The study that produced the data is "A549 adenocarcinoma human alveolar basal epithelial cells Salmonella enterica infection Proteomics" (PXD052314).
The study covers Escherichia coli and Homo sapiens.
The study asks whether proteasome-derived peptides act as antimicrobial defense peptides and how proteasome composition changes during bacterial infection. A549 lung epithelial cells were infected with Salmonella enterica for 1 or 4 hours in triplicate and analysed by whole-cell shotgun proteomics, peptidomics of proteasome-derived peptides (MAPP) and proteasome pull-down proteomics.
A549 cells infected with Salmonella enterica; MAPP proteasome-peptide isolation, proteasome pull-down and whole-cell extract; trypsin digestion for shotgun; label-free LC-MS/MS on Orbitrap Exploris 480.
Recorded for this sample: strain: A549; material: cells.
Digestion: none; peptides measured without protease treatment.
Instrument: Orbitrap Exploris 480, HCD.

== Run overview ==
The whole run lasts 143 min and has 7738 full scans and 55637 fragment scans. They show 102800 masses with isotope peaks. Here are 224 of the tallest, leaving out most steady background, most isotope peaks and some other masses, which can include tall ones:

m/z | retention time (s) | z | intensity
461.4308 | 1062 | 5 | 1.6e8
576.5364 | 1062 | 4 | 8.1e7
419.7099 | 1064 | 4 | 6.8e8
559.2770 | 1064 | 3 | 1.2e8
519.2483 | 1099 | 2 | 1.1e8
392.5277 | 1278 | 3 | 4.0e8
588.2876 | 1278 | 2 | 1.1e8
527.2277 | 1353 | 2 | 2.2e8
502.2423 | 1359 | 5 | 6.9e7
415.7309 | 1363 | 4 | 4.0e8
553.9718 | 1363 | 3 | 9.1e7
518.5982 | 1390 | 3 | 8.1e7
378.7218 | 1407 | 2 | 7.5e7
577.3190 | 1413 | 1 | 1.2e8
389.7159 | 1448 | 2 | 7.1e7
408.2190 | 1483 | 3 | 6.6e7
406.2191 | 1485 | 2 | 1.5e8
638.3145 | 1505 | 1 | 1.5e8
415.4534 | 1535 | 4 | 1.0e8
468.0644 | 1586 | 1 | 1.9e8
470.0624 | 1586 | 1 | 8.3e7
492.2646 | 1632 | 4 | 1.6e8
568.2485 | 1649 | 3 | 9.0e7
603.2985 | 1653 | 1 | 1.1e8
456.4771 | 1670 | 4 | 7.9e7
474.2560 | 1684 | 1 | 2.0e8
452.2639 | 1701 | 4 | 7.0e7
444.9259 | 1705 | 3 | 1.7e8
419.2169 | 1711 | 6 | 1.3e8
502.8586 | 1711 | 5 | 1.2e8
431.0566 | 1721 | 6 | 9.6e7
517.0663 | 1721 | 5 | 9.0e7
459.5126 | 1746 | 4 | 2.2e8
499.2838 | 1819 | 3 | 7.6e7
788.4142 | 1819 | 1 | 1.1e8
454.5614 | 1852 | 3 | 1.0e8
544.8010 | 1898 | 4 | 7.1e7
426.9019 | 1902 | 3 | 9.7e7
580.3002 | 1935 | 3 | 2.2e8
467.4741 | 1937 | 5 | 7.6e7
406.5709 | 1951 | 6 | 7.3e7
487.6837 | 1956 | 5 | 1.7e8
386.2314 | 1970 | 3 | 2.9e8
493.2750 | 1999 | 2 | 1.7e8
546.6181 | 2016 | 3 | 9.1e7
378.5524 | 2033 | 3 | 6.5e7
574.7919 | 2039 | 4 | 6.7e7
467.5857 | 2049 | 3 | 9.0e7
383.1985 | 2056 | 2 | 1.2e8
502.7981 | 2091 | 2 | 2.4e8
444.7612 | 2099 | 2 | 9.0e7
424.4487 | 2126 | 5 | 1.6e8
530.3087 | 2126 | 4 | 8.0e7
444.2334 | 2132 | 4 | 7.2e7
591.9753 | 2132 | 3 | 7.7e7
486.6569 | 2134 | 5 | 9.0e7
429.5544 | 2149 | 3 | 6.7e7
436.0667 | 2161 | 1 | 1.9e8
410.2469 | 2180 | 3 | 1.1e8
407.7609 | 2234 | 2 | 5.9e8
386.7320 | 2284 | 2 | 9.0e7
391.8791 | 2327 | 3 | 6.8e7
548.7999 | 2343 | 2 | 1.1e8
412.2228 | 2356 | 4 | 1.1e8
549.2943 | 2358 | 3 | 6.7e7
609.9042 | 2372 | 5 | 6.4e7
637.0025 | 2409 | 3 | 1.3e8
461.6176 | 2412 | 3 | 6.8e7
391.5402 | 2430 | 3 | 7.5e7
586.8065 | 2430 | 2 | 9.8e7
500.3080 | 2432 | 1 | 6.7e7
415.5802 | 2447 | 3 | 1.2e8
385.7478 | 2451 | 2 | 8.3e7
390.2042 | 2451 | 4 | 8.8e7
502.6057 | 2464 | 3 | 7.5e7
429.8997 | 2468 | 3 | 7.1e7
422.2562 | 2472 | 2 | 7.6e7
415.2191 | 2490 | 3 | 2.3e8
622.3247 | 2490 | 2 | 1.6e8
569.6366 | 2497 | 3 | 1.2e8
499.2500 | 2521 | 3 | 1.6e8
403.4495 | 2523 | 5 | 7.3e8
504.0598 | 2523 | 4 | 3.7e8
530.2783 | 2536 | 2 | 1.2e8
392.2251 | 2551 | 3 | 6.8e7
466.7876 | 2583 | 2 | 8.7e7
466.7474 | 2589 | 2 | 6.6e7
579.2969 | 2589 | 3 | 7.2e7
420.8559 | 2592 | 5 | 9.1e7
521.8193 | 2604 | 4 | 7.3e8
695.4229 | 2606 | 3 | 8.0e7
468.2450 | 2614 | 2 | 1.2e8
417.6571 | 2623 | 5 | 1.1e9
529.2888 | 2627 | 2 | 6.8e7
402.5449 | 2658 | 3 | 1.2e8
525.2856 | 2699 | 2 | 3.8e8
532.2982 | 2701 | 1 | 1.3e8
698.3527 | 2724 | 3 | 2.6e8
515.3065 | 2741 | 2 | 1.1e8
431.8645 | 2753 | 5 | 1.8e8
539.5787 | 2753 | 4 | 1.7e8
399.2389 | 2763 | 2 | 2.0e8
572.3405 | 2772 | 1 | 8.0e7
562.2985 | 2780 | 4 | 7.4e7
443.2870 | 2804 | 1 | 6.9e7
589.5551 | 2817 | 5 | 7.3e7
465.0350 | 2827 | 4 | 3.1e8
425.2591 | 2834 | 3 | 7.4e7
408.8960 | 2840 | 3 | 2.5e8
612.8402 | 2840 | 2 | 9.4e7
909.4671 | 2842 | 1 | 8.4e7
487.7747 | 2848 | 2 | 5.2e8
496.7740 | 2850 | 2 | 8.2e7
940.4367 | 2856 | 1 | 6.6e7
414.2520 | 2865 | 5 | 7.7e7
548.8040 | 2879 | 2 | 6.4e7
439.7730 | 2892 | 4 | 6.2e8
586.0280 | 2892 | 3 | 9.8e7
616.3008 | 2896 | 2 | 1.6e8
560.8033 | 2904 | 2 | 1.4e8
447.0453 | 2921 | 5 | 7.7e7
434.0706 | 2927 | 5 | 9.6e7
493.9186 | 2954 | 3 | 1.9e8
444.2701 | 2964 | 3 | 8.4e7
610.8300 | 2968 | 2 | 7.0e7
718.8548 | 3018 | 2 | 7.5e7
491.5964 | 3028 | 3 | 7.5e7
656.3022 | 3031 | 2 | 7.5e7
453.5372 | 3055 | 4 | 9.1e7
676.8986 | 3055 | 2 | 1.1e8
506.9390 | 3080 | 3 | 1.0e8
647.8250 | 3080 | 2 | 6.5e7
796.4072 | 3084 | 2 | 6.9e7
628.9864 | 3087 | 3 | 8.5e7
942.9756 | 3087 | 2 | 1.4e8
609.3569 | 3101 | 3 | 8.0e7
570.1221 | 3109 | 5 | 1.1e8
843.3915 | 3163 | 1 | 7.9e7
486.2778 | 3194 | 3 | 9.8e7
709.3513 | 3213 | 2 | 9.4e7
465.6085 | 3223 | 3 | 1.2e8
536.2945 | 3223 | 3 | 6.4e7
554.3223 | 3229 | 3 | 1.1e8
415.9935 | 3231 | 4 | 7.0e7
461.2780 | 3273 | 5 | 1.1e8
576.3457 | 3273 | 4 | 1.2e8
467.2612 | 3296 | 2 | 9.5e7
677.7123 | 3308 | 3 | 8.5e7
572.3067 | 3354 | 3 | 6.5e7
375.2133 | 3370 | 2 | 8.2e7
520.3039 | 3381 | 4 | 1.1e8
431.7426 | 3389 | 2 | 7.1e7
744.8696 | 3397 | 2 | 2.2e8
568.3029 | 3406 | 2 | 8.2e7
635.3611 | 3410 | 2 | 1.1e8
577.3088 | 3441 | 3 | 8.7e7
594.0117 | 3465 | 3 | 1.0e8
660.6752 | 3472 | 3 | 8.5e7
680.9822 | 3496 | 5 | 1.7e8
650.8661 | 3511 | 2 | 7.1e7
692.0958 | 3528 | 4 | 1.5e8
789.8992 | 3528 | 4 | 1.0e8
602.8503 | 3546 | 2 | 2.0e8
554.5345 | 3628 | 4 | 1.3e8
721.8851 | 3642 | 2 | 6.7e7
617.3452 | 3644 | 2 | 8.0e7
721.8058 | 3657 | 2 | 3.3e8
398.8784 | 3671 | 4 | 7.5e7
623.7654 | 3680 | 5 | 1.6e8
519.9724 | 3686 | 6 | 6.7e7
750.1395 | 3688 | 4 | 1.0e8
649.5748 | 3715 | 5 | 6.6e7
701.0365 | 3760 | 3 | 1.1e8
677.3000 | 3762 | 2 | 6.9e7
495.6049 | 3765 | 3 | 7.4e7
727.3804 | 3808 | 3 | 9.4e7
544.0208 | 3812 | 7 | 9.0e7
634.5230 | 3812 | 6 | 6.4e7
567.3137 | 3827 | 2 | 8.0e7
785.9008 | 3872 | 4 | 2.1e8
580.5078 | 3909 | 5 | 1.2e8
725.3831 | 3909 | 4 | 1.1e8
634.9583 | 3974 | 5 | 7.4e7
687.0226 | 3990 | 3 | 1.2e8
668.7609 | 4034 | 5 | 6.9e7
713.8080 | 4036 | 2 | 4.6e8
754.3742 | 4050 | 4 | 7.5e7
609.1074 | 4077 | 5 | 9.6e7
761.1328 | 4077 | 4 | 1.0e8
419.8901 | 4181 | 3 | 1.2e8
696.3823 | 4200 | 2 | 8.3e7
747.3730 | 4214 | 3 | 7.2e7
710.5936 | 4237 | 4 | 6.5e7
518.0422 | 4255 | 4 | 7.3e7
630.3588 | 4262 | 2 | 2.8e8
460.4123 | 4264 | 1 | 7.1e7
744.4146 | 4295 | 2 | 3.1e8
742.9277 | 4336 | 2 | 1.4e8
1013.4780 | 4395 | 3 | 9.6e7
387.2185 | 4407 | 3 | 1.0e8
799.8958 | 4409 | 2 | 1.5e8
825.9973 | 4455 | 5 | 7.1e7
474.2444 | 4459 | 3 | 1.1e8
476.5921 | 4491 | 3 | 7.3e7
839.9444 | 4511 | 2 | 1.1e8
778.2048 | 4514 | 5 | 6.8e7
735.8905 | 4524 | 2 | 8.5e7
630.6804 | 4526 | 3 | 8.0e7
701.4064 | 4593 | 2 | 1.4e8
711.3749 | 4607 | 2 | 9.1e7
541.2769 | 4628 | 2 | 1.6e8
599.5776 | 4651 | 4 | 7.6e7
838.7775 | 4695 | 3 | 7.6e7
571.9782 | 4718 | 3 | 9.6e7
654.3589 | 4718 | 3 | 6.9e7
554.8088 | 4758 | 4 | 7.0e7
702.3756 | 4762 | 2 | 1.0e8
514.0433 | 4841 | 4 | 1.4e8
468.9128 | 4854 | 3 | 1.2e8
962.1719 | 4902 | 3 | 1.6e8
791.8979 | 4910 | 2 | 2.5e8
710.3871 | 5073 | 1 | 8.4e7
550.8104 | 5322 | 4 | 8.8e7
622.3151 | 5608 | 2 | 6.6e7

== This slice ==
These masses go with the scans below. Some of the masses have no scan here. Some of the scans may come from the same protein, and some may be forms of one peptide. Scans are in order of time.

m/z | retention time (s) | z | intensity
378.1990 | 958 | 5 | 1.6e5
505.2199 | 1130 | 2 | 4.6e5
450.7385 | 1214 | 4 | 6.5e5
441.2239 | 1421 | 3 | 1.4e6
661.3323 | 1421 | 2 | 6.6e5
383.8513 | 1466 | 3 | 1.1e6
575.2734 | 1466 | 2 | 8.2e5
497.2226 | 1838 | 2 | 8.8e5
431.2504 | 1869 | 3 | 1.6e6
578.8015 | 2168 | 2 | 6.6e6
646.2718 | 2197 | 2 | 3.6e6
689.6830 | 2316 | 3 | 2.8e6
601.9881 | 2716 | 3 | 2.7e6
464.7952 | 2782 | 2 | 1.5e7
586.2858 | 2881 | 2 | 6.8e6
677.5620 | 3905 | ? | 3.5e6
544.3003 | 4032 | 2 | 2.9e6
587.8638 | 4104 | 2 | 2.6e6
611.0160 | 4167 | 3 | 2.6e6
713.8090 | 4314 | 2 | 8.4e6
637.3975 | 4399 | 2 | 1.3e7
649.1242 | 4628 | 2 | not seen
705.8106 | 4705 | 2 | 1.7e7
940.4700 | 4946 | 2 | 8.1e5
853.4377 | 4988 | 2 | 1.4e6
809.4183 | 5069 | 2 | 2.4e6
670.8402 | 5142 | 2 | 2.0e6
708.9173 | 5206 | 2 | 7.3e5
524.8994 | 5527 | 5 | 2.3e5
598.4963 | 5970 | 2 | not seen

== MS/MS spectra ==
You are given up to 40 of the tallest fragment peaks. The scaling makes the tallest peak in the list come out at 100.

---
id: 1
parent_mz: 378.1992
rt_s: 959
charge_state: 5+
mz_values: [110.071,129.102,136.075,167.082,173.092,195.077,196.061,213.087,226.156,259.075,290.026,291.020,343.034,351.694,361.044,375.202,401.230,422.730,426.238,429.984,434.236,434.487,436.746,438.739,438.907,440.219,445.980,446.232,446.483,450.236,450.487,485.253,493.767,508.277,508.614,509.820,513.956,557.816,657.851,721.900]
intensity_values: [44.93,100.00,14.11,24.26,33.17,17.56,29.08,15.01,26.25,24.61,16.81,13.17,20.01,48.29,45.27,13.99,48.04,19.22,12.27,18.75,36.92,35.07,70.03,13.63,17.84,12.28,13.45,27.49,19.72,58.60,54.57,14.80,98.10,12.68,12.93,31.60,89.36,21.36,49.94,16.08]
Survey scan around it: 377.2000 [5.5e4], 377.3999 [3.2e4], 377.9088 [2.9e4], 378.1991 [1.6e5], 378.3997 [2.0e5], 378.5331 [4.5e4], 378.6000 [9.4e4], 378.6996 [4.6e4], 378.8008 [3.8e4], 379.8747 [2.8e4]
Top hit: AEM[Oxidation]PKAEKNAVSHRFR
Certainty: very strong, 99%
Source protein: Inosine triphosphate pyrophosphatase (ITPA, Q9BY32)
Fragment annotation:
  493.767 y8++
  513.956 y13+++
  436.746 y7++
  657.851 y11++
  351.694 y5++
  401.230 y6++
  110.071 imm H
  173.092 a2
  226.156 internal PK
  557.816 y9++
  438.907 y11+++
  721.900 y12++
  485.253 y8-NH3++
  426.238 internal PKAE

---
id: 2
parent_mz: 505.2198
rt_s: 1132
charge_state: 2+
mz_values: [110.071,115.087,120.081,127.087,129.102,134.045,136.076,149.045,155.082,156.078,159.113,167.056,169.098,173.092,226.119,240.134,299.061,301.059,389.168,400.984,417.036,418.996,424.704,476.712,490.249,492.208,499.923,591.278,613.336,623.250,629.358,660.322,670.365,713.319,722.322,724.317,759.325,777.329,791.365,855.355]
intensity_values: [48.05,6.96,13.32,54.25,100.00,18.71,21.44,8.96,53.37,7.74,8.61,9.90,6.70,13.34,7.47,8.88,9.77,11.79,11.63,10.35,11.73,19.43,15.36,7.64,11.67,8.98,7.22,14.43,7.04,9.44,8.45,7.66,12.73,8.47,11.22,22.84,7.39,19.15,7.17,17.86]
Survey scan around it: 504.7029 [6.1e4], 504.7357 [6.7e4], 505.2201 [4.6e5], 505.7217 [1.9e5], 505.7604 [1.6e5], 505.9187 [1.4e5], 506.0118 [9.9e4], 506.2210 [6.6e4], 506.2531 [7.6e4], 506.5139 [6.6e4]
Top hit: GPMSM[Oxidation]KEVD
Certainty: very strong, 98%
Source protein: Tubulin beta-6 chain (TUBB6, Q9BUF5)
Fragment annotation:
  127.087 a2
  155.082 b2
  724.317 y6
  777.329 b7
  134.045 y1
  855.355 y7
  490.249 y4
  389.168 b7++
  660.322 y6-CH4SO
  476.712 y8++
  759.325 b7-H2O
  791.365 y7-CH4SO

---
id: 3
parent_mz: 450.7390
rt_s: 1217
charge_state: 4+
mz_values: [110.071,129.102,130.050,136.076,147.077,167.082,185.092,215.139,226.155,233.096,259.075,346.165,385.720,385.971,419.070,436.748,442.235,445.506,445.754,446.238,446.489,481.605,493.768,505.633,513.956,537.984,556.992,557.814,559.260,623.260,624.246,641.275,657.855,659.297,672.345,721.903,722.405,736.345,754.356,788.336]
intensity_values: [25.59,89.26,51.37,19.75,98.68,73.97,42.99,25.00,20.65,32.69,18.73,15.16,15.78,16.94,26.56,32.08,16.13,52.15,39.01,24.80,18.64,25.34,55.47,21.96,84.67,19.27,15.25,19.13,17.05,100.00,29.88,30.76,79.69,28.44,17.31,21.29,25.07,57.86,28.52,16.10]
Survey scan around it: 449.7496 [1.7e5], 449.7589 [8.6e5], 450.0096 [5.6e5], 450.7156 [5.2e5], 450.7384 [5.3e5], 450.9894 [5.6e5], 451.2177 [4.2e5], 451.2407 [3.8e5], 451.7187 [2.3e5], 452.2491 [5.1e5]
Against scan 1, the neutral mass is about 87.03 Da lighter. Shared peaks include scan 1's y7++, y8++, y9++, y11++, y12++ and y13+++.
Top hit: EMPKAEKNAVSHRFR
Certainty: strong, 90%
Source protein: Inosine triphosphate pyrophosphatase (ITPA, Q9BY32)
Fragment annotation:
  513.956 y13+++
  657.855 y11++
  493.768 y8++
  233.096 a2
  436.748 y7++
  110.071 imm H
  481.605 y12+++
  722.405 y12++ 13C
  446.238 p-H2O++++
  721.903 y12++
  557.814 y9++
  446.489 p-H2O++++ 13C
  385.971 y13++++ 13C
  385.720 y13++++

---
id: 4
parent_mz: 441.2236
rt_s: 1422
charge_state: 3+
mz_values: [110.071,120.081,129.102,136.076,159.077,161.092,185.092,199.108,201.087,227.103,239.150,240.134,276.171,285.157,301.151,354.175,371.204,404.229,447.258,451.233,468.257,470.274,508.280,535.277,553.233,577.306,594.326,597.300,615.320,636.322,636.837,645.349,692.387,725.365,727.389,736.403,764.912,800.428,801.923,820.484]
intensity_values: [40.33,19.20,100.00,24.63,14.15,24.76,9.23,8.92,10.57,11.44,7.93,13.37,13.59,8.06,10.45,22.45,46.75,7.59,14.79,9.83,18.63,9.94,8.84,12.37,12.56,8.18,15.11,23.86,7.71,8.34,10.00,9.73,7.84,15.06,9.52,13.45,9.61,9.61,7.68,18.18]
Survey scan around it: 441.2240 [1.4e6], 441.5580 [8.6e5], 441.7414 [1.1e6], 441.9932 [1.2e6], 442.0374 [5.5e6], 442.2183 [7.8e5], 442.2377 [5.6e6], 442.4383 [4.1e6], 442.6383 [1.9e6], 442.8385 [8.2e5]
Top hit: KQNPEMFKQTA
Certainty: very strong, 99%
Source protein: Ubiquitin-conjugating enzyme E2 K (UBE2K, P61086)
Fragment annotation:
  371.204 b3
  597.300 b5
  354.175 b3-NH3
  120.081 b2-H2O++
  468.257 b4
  594.326 y5
  725.365 y6
  447.258 y4
  240.134 b2-NH3
  301.151 y3-H2O
  451.233 b4-NH3
  239.150 b2-H2O
  404.229 internal FKQ

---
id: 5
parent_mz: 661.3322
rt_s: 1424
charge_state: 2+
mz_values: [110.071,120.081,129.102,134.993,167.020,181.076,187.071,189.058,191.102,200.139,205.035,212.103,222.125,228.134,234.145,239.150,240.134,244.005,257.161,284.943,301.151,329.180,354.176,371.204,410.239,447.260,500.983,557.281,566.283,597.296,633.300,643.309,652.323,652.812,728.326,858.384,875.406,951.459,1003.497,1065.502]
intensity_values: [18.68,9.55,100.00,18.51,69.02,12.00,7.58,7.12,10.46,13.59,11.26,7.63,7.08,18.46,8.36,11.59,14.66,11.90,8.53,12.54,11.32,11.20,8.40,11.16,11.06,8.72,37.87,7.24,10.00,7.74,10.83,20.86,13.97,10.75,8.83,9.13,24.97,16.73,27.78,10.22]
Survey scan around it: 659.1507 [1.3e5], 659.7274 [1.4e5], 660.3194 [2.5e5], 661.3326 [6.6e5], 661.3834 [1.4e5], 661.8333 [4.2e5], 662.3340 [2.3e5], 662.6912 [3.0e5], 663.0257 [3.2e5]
The same neutral mass as scan 4, in a different charge state and at about the same time. Shared peaks include that scan's b3, b5 and y4.
Top hit: KQNPEMFKQTA
Certainty: very strong, 99%
Source protein: Ubiquitin-conjugating enzyme E2 K (UBE2K, P61086)
Fragment annotation:
  1003.497 b8
  875.406 b7
  951.459 y8
  240.134 b2-NH3
  652.323 p-H2O++
  239.150 b2-H2O
  301.151 y3-H2O
  371.204 b3
  652.812 p-NH3++
  191.102 y2
  1065.502 y9
  566.283 b9++
  120.081 imm F
  858.384 b7-NH3
  728.326 b6
  447.260 y4
  257.161 b2
  354.176 b3-NH3
  597.296 b5
  557.281 b9-H2O++

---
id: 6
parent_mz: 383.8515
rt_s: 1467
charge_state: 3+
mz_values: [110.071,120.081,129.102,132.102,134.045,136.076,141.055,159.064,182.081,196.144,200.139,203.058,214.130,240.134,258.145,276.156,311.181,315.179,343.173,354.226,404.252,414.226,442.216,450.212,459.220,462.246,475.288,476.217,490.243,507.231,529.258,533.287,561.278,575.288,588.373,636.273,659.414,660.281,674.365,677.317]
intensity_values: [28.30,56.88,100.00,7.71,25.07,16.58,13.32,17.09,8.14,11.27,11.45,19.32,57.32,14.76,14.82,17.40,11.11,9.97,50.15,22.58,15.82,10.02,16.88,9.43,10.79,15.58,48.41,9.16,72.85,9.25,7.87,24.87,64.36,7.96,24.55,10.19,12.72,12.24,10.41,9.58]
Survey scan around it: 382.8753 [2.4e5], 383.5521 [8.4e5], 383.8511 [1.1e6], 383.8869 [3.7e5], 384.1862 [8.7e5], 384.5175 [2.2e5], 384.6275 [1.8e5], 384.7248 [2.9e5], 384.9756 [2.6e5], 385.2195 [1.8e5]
Compared with scan 2, this peptide measures about 140.11 Da heavier. Recurring here: scan 2's y1 and y4. Moved by the same mass, divided by the ion's charge: that scan's b7++ to 459.220 (b8++ here).
Top hit: RGPMSMKEVD
Certainty: very strong, 99%
Source protein: Tubulin beta-6 chain (TUBB6, Q9BUF5)
Fragment annotation:
  490.243 y4
  214.130 b2
  134.045 y1
  442.216 b4
  311.181 b3
  459.220 b8++
  414.226 a4
  450.212 b8-H2O++
  476.217 internal SMKE
  529.258 b5
Probable second peptide in the scan: RDAFALAKEK (3+), giving y2 276.156, b3 343.173, y3 404.252, y4 475.288, b5 561.278, y5 588.373, b6 674.365

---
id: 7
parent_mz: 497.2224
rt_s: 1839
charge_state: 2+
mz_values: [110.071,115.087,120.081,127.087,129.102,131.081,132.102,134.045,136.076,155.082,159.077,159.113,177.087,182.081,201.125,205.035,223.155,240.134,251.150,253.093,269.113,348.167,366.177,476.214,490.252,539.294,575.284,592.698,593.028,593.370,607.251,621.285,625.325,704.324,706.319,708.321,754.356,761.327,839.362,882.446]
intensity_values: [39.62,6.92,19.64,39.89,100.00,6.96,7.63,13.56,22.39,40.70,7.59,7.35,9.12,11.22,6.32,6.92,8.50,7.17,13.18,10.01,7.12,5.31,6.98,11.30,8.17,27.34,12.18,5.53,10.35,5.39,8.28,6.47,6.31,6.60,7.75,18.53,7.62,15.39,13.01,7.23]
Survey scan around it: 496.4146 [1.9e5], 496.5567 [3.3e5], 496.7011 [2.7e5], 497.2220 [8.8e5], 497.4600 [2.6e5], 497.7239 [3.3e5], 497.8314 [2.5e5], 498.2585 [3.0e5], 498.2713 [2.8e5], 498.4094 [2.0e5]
Against scan 2, this peptide measures about 15.99 Da lighter. Recurring here: that scan's b2, y1 and y4. Moved by the same mass: scan 2's b7 to 761.327, y6 to 708.321, y7 to 839.362.
Top hit: GPMSMKEVD
Certainty: very strong, 99%
Source protein: Tubulin beta-6 chain (TUBB6, Q9BUF5)
Fragment annotation:
  155.082 b2
  127.087 a2
  708.321 y6
  761.327 b7
  134.045 y1
  839.362 y7
  476.214 internal SMKE
  490.252 y4
  621.285 y5

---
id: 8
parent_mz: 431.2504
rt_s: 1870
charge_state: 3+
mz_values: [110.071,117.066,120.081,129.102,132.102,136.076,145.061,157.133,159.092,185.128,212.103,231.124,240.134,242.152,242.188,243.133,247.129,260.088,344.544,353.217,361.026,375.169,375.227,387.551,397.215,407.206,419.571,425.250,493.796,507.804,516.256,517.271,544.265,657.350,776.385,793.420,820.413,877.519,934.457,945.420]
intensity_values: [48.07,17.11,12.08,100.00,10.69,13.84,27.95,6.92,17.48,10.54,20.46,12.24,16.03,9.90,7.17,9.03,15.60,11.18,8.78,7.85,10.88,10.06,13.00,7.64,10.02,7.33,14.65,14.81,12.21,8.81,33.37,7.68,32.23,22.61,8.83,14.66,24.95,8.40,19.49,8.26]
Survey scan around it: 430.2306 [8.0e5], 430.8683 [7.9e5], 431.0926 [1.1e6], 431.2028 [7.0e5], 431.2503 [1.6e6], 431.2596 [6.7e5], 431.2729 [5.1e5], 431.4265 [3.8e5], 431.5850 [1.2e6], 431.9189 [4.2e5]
Top hit: EKLKPEGLHQL
Certainty: strong, 90%
Source protein: Inosine triphosphate pyrophosphatase (ITPA, Q9BY32)
Fragment annotation:
  110.071 imm H
  240.134 b2-H2O
  425.250 p-H2O+++
  793.420 y7
  132.102 y1
  397.215 y3
  242.152 y2-H2O
  243.133 y2-NH3
  776.385 y7-NH3
  877.519 b8-H2O
  353.217 b3-H2O
Probable second peptide in the scan: SGDPNYLHRMT (3+), giving b2 145.061, b3 260.088, y3 407.206, y4 544.265, y5 657.350, y6 820.413, y7 934.457

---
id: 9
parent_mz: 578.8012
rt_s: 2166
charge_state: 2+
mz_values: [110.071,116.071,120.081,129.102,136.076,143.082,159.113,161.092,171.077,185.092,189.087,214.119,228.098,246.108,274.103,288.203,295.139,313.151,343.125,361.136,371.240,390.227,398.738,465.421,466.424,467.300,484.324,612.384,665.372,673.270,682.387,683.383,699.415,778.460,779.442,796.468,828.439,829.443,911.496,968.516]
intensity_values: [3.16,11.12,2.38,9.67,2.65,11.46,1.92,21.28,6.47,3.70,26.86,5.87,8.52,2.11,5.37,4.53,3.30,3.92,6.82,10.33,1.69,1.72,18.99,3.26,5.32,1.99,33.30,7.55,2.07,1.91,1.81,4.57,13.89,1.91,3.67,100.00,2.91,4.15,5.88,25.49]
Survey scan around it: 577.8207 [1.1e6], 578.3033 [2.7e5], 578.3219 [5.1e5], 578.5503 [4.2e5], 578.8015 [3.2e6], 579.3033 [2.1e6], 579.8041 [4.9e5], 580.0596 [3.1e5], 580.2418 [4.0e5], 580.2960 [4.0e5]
Top hit: STGDPSQPVRL
Certainty: very strong, 99%
Source protein: Inosine triphosphate pyrophosphatase (ITPA, Q9BY32)
Fragment annotation:
  796.468 y7
  484.324 y4
  189.087 b2
  968.516 y9
  161.092 a2
  398.738 y7++
  699.415 y6
  361.136 b4
  228.098 b3-H2O
  612.384 y5
  343.125 b4-H2O
  171.077 b2-H2O
  911.496 y8
  274.103 internal TGD
  288.203 y2
  313.151 internal PSQ
  185.092 internal PS
  779.442 y7-NH3
  295.139 internal PSQ-H2O
  246.108 b3
  665.372 internal PSQPVR
  467.300 y4-NH3
  778.460 y7-H2O
  682.387 y6-NH3
  390.227 y7-NH3++

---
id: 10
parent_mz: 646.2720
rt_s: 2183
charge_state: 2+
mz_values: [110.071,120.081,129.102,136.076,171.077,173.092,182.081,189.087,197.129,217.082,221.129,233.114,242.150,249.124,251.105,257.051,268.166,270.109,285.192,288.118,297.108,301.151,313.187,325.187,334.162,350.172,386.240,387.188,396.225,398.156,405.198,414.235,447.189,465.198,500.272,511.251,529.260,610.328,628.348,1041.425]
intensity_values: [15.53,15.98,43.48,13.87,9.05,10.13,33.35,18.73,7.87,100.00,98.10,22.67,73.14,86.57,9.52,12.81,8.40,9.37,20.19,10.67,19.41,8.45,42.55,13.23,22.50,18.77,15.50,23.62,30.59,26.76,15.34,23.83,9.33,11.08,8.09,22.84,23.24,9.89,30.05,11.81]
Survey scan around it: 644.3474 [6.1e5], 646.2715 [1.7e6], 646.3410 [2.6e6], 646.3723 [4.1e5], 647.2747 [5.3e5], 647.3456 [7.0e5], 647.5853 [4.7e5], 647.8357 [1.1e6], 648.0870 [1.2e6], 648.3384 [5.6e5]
Top hit: no confident match

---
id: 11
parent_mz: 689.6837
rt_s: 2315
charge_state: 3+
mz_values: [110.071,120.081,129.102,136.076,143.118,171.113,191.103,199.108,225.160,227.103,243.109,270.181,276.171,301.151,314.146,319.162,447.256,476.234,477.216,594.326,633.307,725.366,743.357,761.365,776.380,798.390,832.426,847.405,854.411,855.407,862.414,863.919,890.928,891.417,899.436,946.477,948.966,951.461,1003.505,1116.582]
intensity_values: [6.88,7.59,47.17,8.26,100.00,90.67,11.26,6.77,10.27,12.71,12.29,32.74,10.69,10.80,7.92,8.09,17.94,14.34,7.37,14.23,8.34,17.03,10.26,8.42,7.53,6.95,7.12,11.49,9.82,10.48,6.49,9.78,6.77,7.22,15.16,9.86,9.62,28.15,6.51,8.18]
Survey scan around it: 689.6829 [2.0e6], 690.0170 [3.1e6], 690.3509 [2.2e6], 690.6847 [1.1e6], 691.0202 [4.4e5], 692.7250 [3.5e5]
Relative to scan 5, the neutral mass is about 745.38 Da heavier. The peaks in common include scan 5's y2, y4 and y8. Moved by the same mass: scan 5's b3 to 1116.582 (b10 here).
Top hit: AVVANQYKQNPEMFKQTA
Certainty: very strong, 99%
Source protein: Ubiquitin-conjugating enzyme E2 K (UBE2K, P61086)
Fragment annotation:
  143.118 a2
  171.113 b2
  270.181 b3
  951.461 y8
  447.256 y4
  725.366 y6
  899.436 y15++
  476.234 y8++
  594.326 y5
  227.103 internal PE
  243.109 internal NQ
  191.103 y2
  301.151 y3-H2O
  276.171 internal FK
  855.407 y14-NH3++
  854.411 y7
  863.919 y14++
  948.966 y16++
  761.365 internal PEMFKQ
  633.307 internal PEMFK
  136.076 imm Y
  1116.582 b10
  319.162 y3
  314.146 internal ANQ
  120.081 imm F
  199.108 internal PE-CO
  890.928 y15-NH3++

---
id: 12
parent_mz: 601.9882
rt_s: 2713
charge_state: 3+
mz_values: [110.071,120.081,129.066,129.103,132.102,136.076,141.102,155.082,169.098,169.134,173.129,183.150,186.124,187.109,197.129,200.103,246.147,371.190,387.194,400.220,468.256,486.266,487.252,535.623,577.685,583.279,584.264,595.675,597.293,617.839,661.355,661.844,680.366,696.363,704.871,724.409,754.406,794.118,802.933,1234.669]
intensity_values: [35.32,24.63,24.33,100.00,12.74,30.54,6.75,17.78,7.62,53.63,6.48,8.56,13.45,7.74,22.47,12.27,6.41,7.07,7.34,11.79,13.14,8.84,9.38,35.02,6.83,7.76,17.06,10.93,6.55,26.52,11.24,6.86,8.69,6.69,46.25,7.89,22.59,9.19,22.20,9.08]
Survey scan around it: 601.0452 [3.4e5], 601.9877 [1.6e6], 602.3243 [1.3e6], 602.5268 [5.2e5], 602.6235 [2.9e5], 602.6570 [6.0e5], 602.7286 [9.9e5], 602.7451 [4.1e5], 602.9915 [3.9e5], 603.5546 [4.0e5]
Top hit: AGAPVSSPEYTKKIENL
Certainty: very strong, 99%
Source protein: Ubiquitin-conjugating enzyme E2 K (UBE2K, P61086)
Fragment annotation:
  704.871 y12++
  535.623 y14+++
  136.076 imm Y
  617.839 y10++
  129.066 b2
  754.406 y13++
  802.933 y14++
  132.102 y1
  200.103 b3
  661.355 y11++
  1234.669 y10
  696.363 y12-NH3++
  597.293 internal PVSSPE
  246.147 y2

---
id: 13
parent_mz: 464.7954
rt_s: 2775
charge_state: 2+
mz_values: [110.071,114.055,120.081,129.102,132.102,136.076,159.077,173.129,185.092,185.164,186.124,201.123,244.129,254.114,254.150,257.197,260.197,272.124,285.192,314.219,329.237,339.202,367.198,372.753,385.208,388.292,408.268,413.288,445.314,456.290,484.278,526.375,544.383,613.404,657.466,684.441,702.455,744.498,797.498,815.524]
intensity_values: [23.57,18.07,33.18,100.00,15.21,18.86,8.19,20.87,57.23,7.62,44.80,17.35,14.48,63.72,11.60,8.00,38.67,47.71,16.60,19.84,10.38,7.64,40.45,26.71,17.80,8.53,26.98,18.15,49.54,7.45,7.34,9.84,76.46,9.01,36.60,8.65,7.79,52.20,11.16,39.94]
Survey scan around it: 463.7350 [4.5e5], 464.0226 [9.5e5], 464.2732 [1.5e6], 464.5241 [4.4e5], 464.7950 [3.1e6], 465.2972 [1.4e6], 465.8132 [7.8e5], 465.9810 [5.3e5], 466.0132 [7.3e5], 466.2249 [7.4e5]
Top hit: [Acetyl]-AASLVGKKI
Certainty: very strong, 99%
Source protein: Inosine triphosphate pyrophosphatase (ITPA, Q9BY32)
Fragment annotation:
  544.383 y5
  254.114 b3-H2O
  185.092 b2
  744.498 y7
  445.314 y4
  272.124 b3
  186.124 internal GK
  367.198 b4-H2O
  260.197 y2
  657.466 y6
  408.268 y8++
  372.753 y7++
  173.129 internal SL-CO
  314.219 internal GKK
  413.288 internal VGKK
  114.055 b1
  385.208 b4
  201.123 internal SL
  285.192 internal VGK
  132.102 y1
  244.129 a3
  329.237 y6++
  388.292 y3
  159.077 internal AS
  257.197 internal KK
  484.278 b5

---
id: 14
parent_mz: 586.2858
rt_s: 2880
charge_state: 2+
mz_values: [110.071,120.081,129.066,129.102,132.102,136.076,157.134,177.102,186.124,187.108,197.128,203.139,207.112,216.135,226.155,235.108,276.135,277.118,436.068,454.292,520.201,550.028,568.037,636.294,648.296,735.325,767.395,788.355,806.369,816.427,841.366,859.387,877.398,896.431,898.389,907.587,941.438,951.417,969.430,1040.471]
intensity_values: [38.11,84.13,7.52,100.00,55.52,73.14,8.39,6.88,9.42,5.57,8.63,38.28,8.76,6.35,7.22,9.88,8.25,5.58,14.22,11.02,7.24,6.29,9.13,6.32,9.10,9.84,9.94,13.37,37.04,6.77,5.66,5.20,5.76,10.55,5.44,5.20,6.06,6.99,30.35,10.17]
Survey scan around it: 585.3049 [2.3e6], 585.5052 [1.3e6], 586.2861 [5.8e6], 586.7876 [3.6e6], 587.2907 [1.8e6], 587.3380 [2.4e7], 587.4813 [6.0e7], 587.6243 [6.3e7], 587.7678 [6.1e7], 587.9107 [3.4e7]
Top hit: AGFEDKSAYAL
Certainty: very strong, 99%
Source protein: Inosine triphosphate pyrophosphatase (ITPA, Q9BY32)
Fragment annotation:
  120.081 imm F
  136.076 imm Y
  132.102 y1
  203.139 y2
  806.369 b8
  969.430 b9
  788.355 b8-H2O
  896.431 y8
  1040.471 b10
  767.395 y7
  235.108 internal AY
  735.325 b7
  648.296 b6
  207.112 internal AY-CO
  276.135 b3
  129.066 b2
  520.201 b5
  951.417 b9-H2O
  216.135 internal KS
  941.438 a9
  277.118 internal FE

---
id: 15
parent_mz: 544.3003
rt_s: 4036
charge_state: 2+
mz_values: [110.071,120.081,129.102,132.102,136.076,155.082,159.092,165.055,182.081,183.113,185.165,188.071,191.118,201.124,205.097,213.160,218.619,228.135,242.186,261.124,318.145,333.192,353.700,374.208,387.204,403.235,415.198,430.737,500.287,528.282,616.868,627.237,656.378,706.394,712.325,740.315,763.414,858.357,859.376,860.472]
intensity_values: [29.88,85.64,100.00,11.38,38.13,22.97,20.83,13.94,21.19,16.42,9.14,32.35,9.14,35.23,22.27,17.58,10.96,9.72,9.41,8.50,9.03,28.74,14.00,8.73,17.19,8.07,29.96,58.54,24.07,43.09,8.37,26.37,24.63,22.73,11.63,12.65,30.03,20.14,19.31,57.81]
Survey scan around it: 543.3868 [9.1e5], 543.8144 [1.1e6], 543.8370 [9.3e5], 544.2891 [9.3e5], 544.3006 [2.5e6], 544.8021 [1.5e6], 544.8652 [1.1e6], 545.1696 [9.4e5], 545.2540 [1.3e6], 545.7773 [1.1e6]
Top hit: GGLPGPYIKW
Certainty: very strong, 99%
Source protein: Inosine triphosphate pyrophosphatase (ITPA, Q9BY32)
Fragment annotation:
  430.737 y7++
  860.472 y7
  528.282 internal PGPYI
  136.076 imm Y
  763.414 y6
  415.198 internal PGPY
  333.192 y2
  656.378 internal PGPYIK
  706.394 y5
  205.097 y1
  159.092 imm W
  353.700 y5++
  228.135 b3
  318.145 internal GPY
  374.208 internal PYI

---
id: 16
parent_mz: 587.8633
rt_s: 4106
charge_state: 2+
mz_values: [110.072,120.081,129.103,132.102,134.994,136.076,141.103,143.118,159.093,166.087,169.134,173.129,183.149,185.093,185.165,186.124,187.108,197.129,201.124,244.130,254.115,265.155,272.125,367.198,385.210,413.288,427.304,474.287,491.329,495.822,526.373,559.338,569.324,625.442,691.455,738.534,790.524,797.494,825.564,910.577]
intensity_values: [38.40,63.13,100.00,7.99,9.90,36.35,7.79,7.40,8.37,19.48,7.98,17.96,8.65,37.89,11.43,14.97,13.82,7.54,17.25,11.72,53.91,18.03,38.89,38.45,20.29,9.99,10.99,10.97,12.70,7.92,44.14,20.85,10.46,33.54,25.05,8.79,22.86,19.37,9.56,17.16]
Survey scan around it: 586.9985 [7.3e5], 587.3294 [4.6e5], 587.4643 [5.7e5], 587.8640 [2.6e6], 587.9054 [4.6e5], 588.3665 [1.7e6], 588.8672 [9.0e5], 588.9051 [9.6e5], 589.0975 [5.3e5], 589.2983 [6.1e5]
Compared with scan 13, this peptide measures about 246.14 Da heavier. The peaks in common include scan 13's b2, b3 and b4. Moved by the same mass, divided by the ion's charge: that scan's y4 to 691.455 (y6 here), y5 to 790.524 (y7 here), y7++ to 495.822 (y9++ here).
Top hit: [Acetyl]-AASLVGKKIVF
Certainty: very strong, 99%
Source protein: Inosine triphosphate pyrophosphatase (ITPA, Q9BY32)
Fragment annotation:
  120.081 imm F
  254.115 b3-H2O
  272.125 b3
  367.198 b4-H2O
  185.093 b2
  691.455 y6
  790.524 y7
  385.210 b4
  166.087 y1
  797.494 b8
  265.155 y2
  173.129 internal SL-CO
  201.124 internal SL
  910.577 b9
  186.124 internal GK
  244.130 a3
  427.304 internal GKKI
  413.288 internal VGKK
  495.822 y9++

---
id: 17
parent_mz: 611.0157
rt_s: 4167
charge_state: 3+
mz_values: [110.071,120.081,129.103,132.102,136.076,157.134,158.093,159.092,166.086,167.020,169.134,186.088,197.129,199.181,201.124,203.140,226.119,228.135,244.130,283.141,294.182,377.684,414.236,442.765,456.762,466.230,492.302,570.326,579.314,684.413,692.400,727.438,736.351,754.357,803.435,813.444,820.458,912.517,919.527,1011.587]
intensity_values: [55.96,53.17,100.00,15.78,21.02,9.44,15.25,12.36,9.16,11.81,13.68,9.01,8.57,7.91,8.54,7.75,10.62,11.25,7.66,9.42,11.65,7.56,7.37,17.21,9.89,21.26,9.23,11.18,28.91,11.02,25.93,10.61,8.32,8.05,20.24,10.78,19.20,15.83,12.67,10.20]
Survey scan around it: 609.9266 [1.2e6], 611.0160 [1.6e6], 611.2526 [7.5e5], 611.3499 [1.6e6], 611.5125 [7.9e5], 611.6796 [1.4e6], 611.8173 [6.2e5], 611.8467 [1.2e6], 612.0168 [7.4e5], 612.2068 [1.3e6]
Top hit: NAKKLEEVVQILGDKF
Certainty: very strong, 99%
Source protein: Inosine triphosphate pyrophosphatase (ITPA, Q9BY32)
Fragment annotation:
  120.081 imm F
  579.314 y5
  692.400 y6
  466.230 y4
  803.435 y7-NH3
  820.458 y7
  912.517 b8
  158.093 a2
  919.527 y8
  294.182 y2
  228.135 internal VQ
  570.326 b10++
  813.444 b7
  1011.587 b9
  456.762 b8++
  166.086 y1
  186.088 b2
  244.130 internal DK
  414.236 internal LGDK

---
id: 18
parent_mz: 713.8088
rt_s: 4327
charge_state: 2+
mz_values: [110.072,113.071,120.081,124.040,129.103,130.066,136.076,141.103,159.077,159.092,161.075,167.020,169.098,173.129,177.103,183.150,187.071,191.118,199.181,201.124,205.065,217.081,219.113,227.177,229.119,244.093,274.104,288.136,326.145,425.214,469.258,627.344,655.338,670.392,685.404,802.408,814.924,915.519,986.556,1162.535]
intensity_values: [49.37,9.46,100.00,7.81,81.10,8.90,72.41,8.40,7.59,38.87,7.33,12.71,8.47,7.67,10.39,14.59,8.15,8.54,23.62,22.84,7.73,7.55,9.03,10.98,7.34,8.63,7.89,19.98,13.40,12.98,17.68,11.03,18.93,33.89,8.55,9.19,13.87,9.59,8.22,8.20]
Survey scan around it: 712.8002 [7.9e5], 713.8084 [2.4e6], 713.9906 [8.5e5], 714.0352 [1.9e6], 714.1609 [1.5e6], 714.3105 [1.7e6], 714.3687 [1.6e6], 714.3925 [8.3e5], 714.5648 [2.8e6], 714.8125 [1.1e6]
Top hit: AFLHWYTGEGMD
Certainty: weak, 40%
Next best: AFLHWFTGEGM[Oxidation]D [very weak, 20%]; another sequence or form [weak, 40%]
More than one peptide fits the precursor and some of the fragments.
Source protein: Tubulin beta chain (TUBB, P07437) (or a close relative), if the peptide is right
Fragment annotation, taking the likeliest candidate:
  120.081 imm F
  136.076 imm Y
  110.072 imm H
  159.092 imm W
  655.338 b5
  469.258 b4
  627.344 a5
  219.113 b2
  244.093 internal GEG
  191.118 a2
  1162.535 b10
  187.071 internal GE
  159.077 internal TG

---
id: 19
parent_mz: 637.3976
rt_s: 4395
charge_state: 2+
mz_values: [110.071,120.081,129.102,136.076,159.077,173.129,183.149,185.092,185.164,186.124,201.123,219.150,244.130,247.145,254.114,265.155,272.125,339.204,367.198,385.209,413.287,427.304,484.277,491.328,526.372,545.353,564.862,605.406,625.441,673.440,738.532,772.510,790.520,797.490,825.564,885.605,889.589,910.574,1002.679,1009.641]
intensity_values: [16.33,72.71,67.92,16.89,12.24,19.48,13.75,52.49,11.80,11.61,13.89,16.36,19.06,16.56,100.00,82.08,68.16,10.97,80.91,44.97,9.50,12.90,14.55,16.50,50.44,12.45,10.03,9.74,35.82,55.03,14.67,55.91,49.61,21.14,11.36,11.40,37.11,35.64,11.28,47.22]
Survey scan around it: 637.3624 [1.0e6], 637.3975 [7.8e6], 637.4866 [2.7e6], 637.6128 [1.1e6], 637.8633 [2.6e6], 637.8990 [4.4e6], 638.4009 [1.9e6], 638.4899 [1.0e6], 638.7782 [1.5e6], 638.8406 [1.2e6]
Relative to scan 16, the neutral mass is about 99.07 Da heavier. Shared peaks include that scan's b2, b3, b4, b8 and b9. Shifted by that mass, divided by the ion's charge: that scan's y1 to 265.155 (y2 here), y6 to 790.520 (y7 here), y7 to 889.589 (y8 here), y9++ to 545.353 (y10++ here).
Top hit: [Acetyl]-AASLVGKKIVFV
Certainty: very strong, 99%
Source protein: Inosine triphosphate pyrophosphatase (ITPA, Q9BY32)
Fragment annotation:
  254.114 b3-H2O
  265.155 y2
  367.198 b4-H2O
  120.081 imm F
  272.125 b3
  185.092 b2
  790.520 y7
  1009.641 b10
  385.209 b4
  889.589 y8
  910.574 b9
  797.490 b8
  173.129 internal SL-CO
  244.130 a3
  247.145 y2-H2O
  484.277 b5
  201.123 internal SL
  427.304 internal GKKI
  545.353 y10++
  159.077 internal AS
  186.124 internal GK
  1002.679 y9
  605.406 y5
  413.287 internal VGKK

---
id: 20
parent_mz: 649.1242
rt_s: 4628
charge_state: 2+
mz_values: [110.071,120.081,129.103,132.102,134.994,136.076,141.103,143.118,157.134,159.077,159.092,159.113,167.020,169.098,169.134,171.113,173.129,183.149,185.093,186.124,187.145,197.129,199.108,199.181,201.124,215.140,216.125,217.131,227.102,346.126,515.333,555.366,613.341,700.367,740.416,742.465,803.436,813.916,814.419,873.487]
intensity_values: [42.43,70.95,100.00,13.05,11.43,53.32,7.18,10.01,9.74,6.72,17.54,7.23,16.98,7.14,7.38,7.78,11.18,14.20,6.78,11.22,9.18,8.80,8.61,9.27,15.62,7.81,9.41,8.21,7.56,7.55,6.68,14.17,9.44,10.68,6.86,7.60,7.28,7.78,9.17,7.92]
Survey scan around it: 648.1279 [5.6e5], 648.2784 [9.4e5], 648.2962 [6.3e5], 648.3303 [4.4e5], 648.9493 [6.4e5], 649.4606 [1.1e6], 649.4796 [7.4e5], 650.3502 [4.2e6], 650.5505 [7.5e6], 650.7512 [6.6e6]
Top hit: no confident match

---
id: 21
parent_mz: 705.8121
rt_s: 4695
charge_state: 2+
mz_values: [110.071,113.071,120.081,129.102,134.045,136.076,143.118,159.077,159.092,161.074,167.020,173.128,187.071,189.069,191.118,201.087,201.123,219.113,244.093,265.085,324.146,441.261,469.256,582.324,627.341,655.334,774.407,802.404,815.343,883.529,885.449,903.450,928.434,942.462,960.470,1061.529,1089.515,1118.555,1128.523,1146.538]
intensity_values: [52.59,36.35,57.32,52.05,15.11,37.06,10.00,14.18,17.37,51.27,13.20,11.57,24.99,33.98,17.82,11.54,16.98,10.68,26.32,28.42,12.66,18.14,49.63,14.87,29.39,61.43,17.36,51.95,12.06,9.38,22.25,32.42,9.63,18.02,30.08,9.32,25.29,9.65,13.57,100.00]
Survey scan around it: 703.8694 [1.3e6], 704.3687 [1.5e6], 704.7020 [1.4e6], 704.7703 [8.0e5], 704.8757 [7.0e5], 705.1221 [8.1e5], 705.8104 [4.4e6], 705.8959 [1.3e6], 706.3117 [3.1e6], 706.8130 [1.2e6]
Top hit: AFLHWFTGEGMD
Certainty: very strong, 99%
Source protein: Tubulin beta-6 chain (TUBB6, Q9BUF5)
Fragment annotation:
  1146.538 b10
  655.334 b5
  120.081 imm F
  110.071 imm H
  802.404 b6
  161.074 internal GM-CO
  469.256 b4
  189.069 internal GM
  903.450 b7
  960.470 b8
  627.341 a5
  265.085 y2
  244.093 internal GEG
  1089.515 b9
  187.071 internal GE
  885.449 b7-H2O
  441.261 a4
  942.462 b8-H2O
  191.118 a2
  159.092 imm W
  774.407 a6
  134.045 y1
  159.077 internal TG
  1128.523 b10-H2O
  324.146 internal HW
  219.113 b2

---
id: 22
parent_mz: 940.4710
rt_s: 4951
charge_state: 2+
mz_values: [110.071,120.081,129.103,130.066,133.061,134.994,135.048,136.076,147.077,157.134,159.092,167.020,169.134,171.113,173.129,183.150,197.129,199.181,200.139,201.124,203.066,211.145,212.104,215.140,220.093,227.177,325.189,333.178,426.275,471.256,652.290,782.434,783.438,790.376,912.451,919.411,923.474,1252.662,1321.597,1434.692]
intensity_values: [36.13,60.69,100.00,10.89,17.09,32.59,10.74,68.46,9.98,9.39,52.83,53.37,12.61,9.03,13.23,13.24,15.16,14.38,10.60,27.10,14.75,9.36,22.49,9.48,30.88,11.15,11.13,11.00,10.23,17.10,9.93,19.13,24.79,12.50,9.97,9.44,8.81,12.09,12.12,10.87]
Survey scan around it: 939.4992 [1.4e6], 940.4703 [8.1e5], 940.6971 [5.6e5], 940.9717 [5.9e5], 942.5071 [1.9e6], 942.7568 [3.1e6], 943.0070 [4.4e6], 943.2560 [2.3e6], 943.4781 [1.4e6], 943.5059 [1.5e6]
Top hit: SSKSWDVETATELLLSN
Certainty: strong, 90%
Source protein: Ubiquitin-conjugating enzyme E2 K (UBE2K, P61086)
Fragment annotation:
  159.092 imm W
  220.093 y2
  133.061 y1
  203.066 y2-NH3
  790.376 b7
  1321.597 b12
  333.178 y3
  147.077 a2
  652.290 b12-H2O++
  919.411 b8

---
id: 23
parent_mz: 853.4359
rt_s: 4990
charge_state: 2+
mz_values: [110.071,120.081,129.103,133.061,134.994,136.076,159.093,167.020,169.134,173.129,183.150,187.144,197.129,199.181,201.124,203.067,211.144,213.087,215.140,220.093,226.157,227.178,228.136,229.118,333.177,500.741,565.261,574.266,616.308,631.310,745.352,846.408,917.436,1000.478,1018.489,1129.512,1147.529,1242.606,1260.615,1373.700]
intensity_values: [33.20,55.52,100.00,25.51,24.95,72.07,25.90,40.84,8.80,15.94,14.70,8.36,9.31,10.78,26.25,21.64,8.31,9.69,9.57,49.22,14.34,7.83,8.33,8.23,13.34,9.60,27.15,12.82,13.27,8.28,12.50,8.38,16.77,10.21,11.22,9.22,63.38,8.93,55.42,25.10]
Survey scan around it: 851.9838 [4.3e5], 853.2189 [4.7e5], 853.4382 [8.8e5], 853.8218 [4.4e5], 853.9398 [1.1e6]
Compared with scan 22, this peptide measures about 174.07 Da lighter. Shared peaks include scan 22's y1, y2 and y3. Shifted by that mass: scan 22's b7 to 616.308 (b5 here), b8 to 745.352 (b6 here), b12 to 1147.529 (b10 here).
Top hit: KSWDVETATELLLSN
Certainty: very strong, 99%
Source protein: Ubiquitin-conjugating enzyme E2 K (UBE2K, P61086)
Fragment annotation:
  1147.529 b10
  1260.615 b11
  220.093 y2
  565.261 b10-H2O++
  201.124 internal LS
  159.093 imm W
  133.061 y1
  1373.700 b12
  203.067 y2-NH3
  917.436 b8
  173.129 internal LS-CO
  333.177 y3
  616.308 b5
  574.266 b10++
  745.352 b6
  1018.489 b9
  199.181 internal LL-CO
  1000.478 b9-H2O
  500.741 b9-H2O++
  1129.512 b10-H2O
  1242.606 b11-H2O
  846.408 b7
  229.118 internal VE
  227.178 internal LL

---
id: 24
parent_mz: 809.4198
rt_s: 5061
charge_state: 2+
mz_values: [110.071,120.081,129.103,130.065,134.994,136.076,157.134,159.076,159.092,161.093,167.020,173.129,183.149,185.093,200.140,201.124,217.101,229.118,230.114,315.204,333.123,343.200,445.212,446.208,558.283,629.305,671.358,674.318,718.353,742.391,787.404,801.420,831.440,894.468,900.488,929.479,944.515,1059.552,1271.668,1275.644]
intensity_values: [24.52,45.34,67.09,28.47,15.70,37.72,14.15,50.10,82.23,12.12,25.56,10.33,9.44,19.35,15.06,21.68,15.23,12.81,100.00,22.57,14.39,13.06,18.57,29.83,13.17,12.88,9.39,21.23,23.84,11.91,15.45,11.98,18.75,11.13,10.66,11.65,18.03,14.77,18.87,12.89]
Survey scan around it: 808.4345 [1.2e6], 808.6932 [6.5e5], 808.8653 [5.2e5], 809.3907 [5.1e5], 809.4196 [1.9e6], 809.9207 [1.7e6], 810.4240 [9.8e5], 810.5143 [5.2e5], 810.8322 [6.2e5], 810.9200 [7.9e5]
Top hit: TGAICLDILKDQWAA
Certainty: very strong, 99%
Source protein: Ubiquitin-conjugating enzyme E2 K (UBE2K, P61086)
Fragment annotation:
  230.114 b3
  159.092 imm W
  159.076 b2
  446.208 b5
  718.353 y6
  315.204 a4
  201.124 internal LD-CO
  674.318 b7
  1271.668 b12
  831.440 y7
  445.212 internal ICLD
  944.515 y8
  787.404 b8
  217.101 internal IC
  1059.552 y9
  343.200 b4
  1275.644 y11
  229.118 internal LD
  161.093 y2
  900.488 b9

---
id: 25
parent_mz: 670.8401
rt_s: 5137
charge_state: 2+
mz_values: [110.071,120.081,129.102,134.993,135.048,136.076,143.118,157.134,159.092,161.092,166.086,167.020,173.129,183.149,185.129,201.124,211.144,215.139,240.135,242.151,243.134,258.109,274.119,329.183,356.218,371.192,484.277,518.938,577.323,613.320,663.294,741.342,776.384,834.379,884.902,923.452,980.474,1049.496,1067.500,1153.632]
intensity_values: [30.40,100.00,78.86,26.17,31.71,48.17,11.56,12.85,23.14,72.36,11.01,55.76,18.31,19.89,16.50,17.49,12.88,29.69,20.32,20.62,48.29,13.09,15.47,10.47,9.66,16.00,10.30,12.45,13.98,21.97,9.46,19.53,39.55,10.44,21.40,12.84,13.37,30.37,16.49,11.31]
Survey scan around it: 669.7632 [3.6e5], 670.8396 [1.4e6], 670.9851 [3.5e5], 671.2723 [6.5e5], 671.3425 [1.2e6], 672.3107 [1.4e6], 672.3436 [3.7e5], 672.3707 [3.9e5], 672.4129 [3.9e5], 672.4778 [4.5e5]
Top hit: LELQEYFGSLAA
Certainty: very strong, 99%
Source protein: Inosine triphosphate pyrophosphatase (ITPA, Q9BY32)
Fragment annotation:
  120.081 imm F
  161.092 y2
  243.134 b2
  136.076 imm Y
  776.384 b6
  1049.496 b9-H2O
  215.139 a2
  613.320 b5
  242.151 internal LQ
  173.129 internal SL-CO
  201.124 internal SL
  185.129 internal LA
  1067.500 b9
  371.192 internal ELQ
  980.474 b8
  258.109 internal QE
  157.134 internal LA-CO
  923.452 b7
  329.183 internal GSLA
  484.277 b4
  356.218 b3

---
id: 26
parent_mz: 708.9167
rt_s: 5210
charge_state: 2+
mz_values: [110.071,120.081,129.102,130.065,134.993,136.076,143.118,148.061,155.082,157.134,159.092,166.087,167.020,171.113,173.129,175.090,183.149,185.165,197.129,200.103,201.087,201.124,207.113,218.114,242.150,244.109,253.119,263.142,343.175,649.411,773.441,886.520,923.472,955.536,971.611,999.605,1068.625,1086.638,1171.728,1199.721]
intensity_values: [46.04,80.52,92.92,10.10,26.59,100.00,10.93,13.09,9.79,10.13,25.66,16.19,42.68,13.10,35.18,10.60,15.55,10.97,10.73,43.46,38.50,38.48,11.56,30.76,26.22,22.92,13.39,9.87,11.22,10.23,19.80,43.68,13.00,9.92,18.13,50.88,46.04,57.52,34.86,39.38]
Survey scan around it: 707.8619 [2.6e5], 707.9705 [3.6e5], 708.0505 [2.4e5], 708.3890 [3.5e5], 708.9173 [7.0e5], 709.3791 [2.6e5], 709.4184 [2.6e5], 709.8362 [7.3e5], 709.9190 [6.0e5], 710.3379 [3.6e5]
Top hit: AMTLRTVLLSLQA
Certainty: strong, 90%
Source protein: Ubiquitin-conjugating enzyme E2 K (UBE2K, P61086)
Fragment annotation:
  1086.638 b10
  999.605 b9
  1068.625 b10-H2O
  886.520 b8
  200.103 y2-H2O
  1199.721 b11
  201.087 y2-NH3
  1171.728 a11
  218.114 y2
  773.441 b7
  971.611 a9
  175.090 a2

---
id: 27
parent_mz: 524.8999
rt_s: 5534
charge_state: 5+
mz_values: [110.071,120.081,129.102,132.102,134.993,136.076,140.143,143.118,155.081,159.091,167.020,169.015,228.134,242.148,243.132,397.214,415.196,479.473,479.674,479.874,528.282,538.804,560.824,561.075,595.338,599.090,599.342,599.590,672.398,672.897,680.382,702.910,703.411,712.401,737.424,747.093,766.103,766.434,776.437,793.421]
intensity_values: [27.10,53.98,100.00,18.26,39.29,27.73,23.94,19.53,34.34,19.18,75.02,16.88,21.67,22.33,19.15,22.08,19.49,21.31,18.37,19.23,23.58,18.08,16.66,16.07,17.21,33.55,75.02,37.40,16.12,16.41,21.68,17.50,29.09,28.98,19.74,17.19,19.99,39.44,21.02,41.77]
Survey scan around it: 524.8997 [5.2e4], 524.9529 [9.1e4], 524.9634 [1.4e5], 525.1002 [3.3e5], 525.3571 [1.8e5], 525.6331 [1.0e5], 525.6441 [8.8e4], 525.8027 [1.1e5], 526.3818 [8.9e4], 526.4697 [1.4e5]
Compared with scan 8, this peptide measures about 1328.73 Da heavier. Recurring here: that scan's y1, y3 and y7.
Top hit: GGLPGPYIKWFLEKLKPEGLHQL
Certainty: strong, 90%
Source protein: Inosine triphosphate pyrophosphatase (ITPA, Q9BY32)
Fragment annotation:
  120.081 imm F
  793.421 y7
  766.434 y19+++ 13C
  703.411 y12++ 13C
  136.076 imm Y
  110.071 imm H
  528.282 internal PGPYI
  242.148 y2-H2O
  397.214 y3
  228.134 b3
  479.473 y20^5
  776.437 y13++
  766.103 y19+++
  415.196 internal PGPY
  479.874 y20^5 13C2
  159.091 imm W
  243.132 y2-NH3
  479.674 y20^5 13C
  132.102 y1
  702.910 y12++
  747.093 y18+++

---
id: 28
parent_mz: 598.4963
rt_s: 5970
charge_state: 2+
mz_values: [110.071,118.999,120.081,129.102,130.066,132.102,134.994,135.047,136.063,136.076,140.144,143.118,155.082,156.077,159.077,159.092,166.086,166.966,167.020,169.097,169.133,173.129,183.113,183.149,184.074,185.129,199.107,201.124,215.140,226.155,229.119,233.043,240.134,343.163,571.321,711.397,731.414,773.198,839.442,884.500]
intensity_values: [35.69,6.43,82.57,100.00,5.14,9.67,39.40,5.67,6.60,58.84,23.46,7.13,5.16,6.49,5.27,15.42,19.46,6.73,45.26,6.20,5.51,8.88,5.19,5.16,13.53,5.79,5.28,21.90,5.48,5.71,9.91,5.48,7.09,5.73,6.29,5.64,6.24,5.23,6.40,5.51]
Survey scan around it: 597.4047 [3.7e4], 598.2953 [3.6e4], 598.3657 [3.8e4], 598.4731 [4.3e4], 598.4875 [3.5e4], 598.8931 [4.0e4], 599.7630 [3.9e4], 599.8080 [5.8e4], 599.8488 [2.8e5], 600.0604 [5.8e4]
Top hit: no reliable match

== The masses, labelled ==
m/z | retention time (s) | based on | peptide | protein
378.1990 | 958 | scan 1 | AEM[Oxidation]PKAEKNAVSHRFR | ITPA
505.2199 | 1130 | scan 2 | GPMSM[Oxidation]KEVD | TUBB6
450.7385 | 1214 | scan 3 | EMPKAEKNAVSHRFR | ITPA
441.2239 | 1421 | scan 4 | KQNPEMFKQTA | UBE2K
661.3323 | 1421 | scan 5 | KQNPEMFKQTA | UBE2K
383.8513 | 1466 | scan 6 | RGPMSMKEVD | TUBB6
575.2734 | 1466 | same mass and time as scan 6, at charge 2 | RGPMSMKEVD | TUBB6
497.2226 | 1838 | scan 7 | GPMSMKEVD | TUBB6
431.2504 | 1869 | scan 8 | EKLKPEGLHQL | ITPA
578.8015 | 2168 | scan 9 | STGDPSQPVRL | ITPA
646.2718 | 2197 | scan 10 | unknown | -
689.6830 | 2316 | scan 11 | AVVANQYKQNPEMFKQTA | UBE2K
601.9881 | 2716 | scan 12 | AGAPVSSPEYTKKIENL | UBE2K
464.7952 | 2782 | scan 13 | [Acetyl]-AASLVGKKI | ITPA
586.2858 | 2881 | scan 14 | AGFEDKSAYAL | ITPA
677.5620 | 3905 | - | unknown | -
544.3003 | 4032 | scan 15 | GGLPGPYIKW | ITPA
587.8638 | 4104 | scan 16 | [Acetyl]-AASLVGKKIVF | ITPA
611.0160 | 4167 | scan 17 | NAKKLEEVVQILGDKF | ITPA
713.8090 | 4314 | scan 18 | AFLHWYTGEGMD (only a guess) | TUBB (or a close relative), if the peptide is right
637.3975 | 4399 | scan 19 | [Acetyl]-AASLVGKKIVFV | ITPA
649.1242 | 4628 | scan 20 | unknown | -
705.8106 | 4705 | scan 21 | AFLHWFTGEGMD | TUBB6
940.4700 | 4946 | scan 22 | SSKSWDVETATELLLSN | UBE2K
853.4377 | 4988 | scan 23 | KSWDVETATELLLSN | UBE2K
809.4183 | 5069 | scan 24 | TGAICLDILKDQWAA | UBE2K
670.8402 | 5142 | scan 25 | LELQEYFGSLAA | ITPA
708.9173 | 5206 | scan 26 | AMTLRTVLLSLQA | UBE2K
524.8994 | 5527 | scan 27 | GGLPGPYIKWFLEKLKPEGLHQL | ITPA
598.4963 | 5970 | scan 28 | unknown | -

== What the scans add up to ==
- Scans 1, 3, 8, 9, 13, 14, 15, 16, 17, 19, 25 and 27: 12 peptides of Inosine triphosphate pyrophosphatase (ITPA, Q9BY32). These scans cover residues 2-13, 16-31, 81-103, 105-115, 121-131, 165-180 and 183-194 of its 194 residues.
- Scans 2, 6, 7 and 21: 3 peptides of Tubulin beta-6 chain (TUBB6, Q9BUF5). These scans cover residues 318-327 and 393-404 of its 446 residues.
- Scans 4, 5, 11, 12, 22, 23, 24 and 26: 7 peptides of Ubiquitin-conjugating enzyme E2 K (UBE2K, P61086). These scans cover residues 88-115, 128-145, 153-169 and 184-200 of its 200 residues.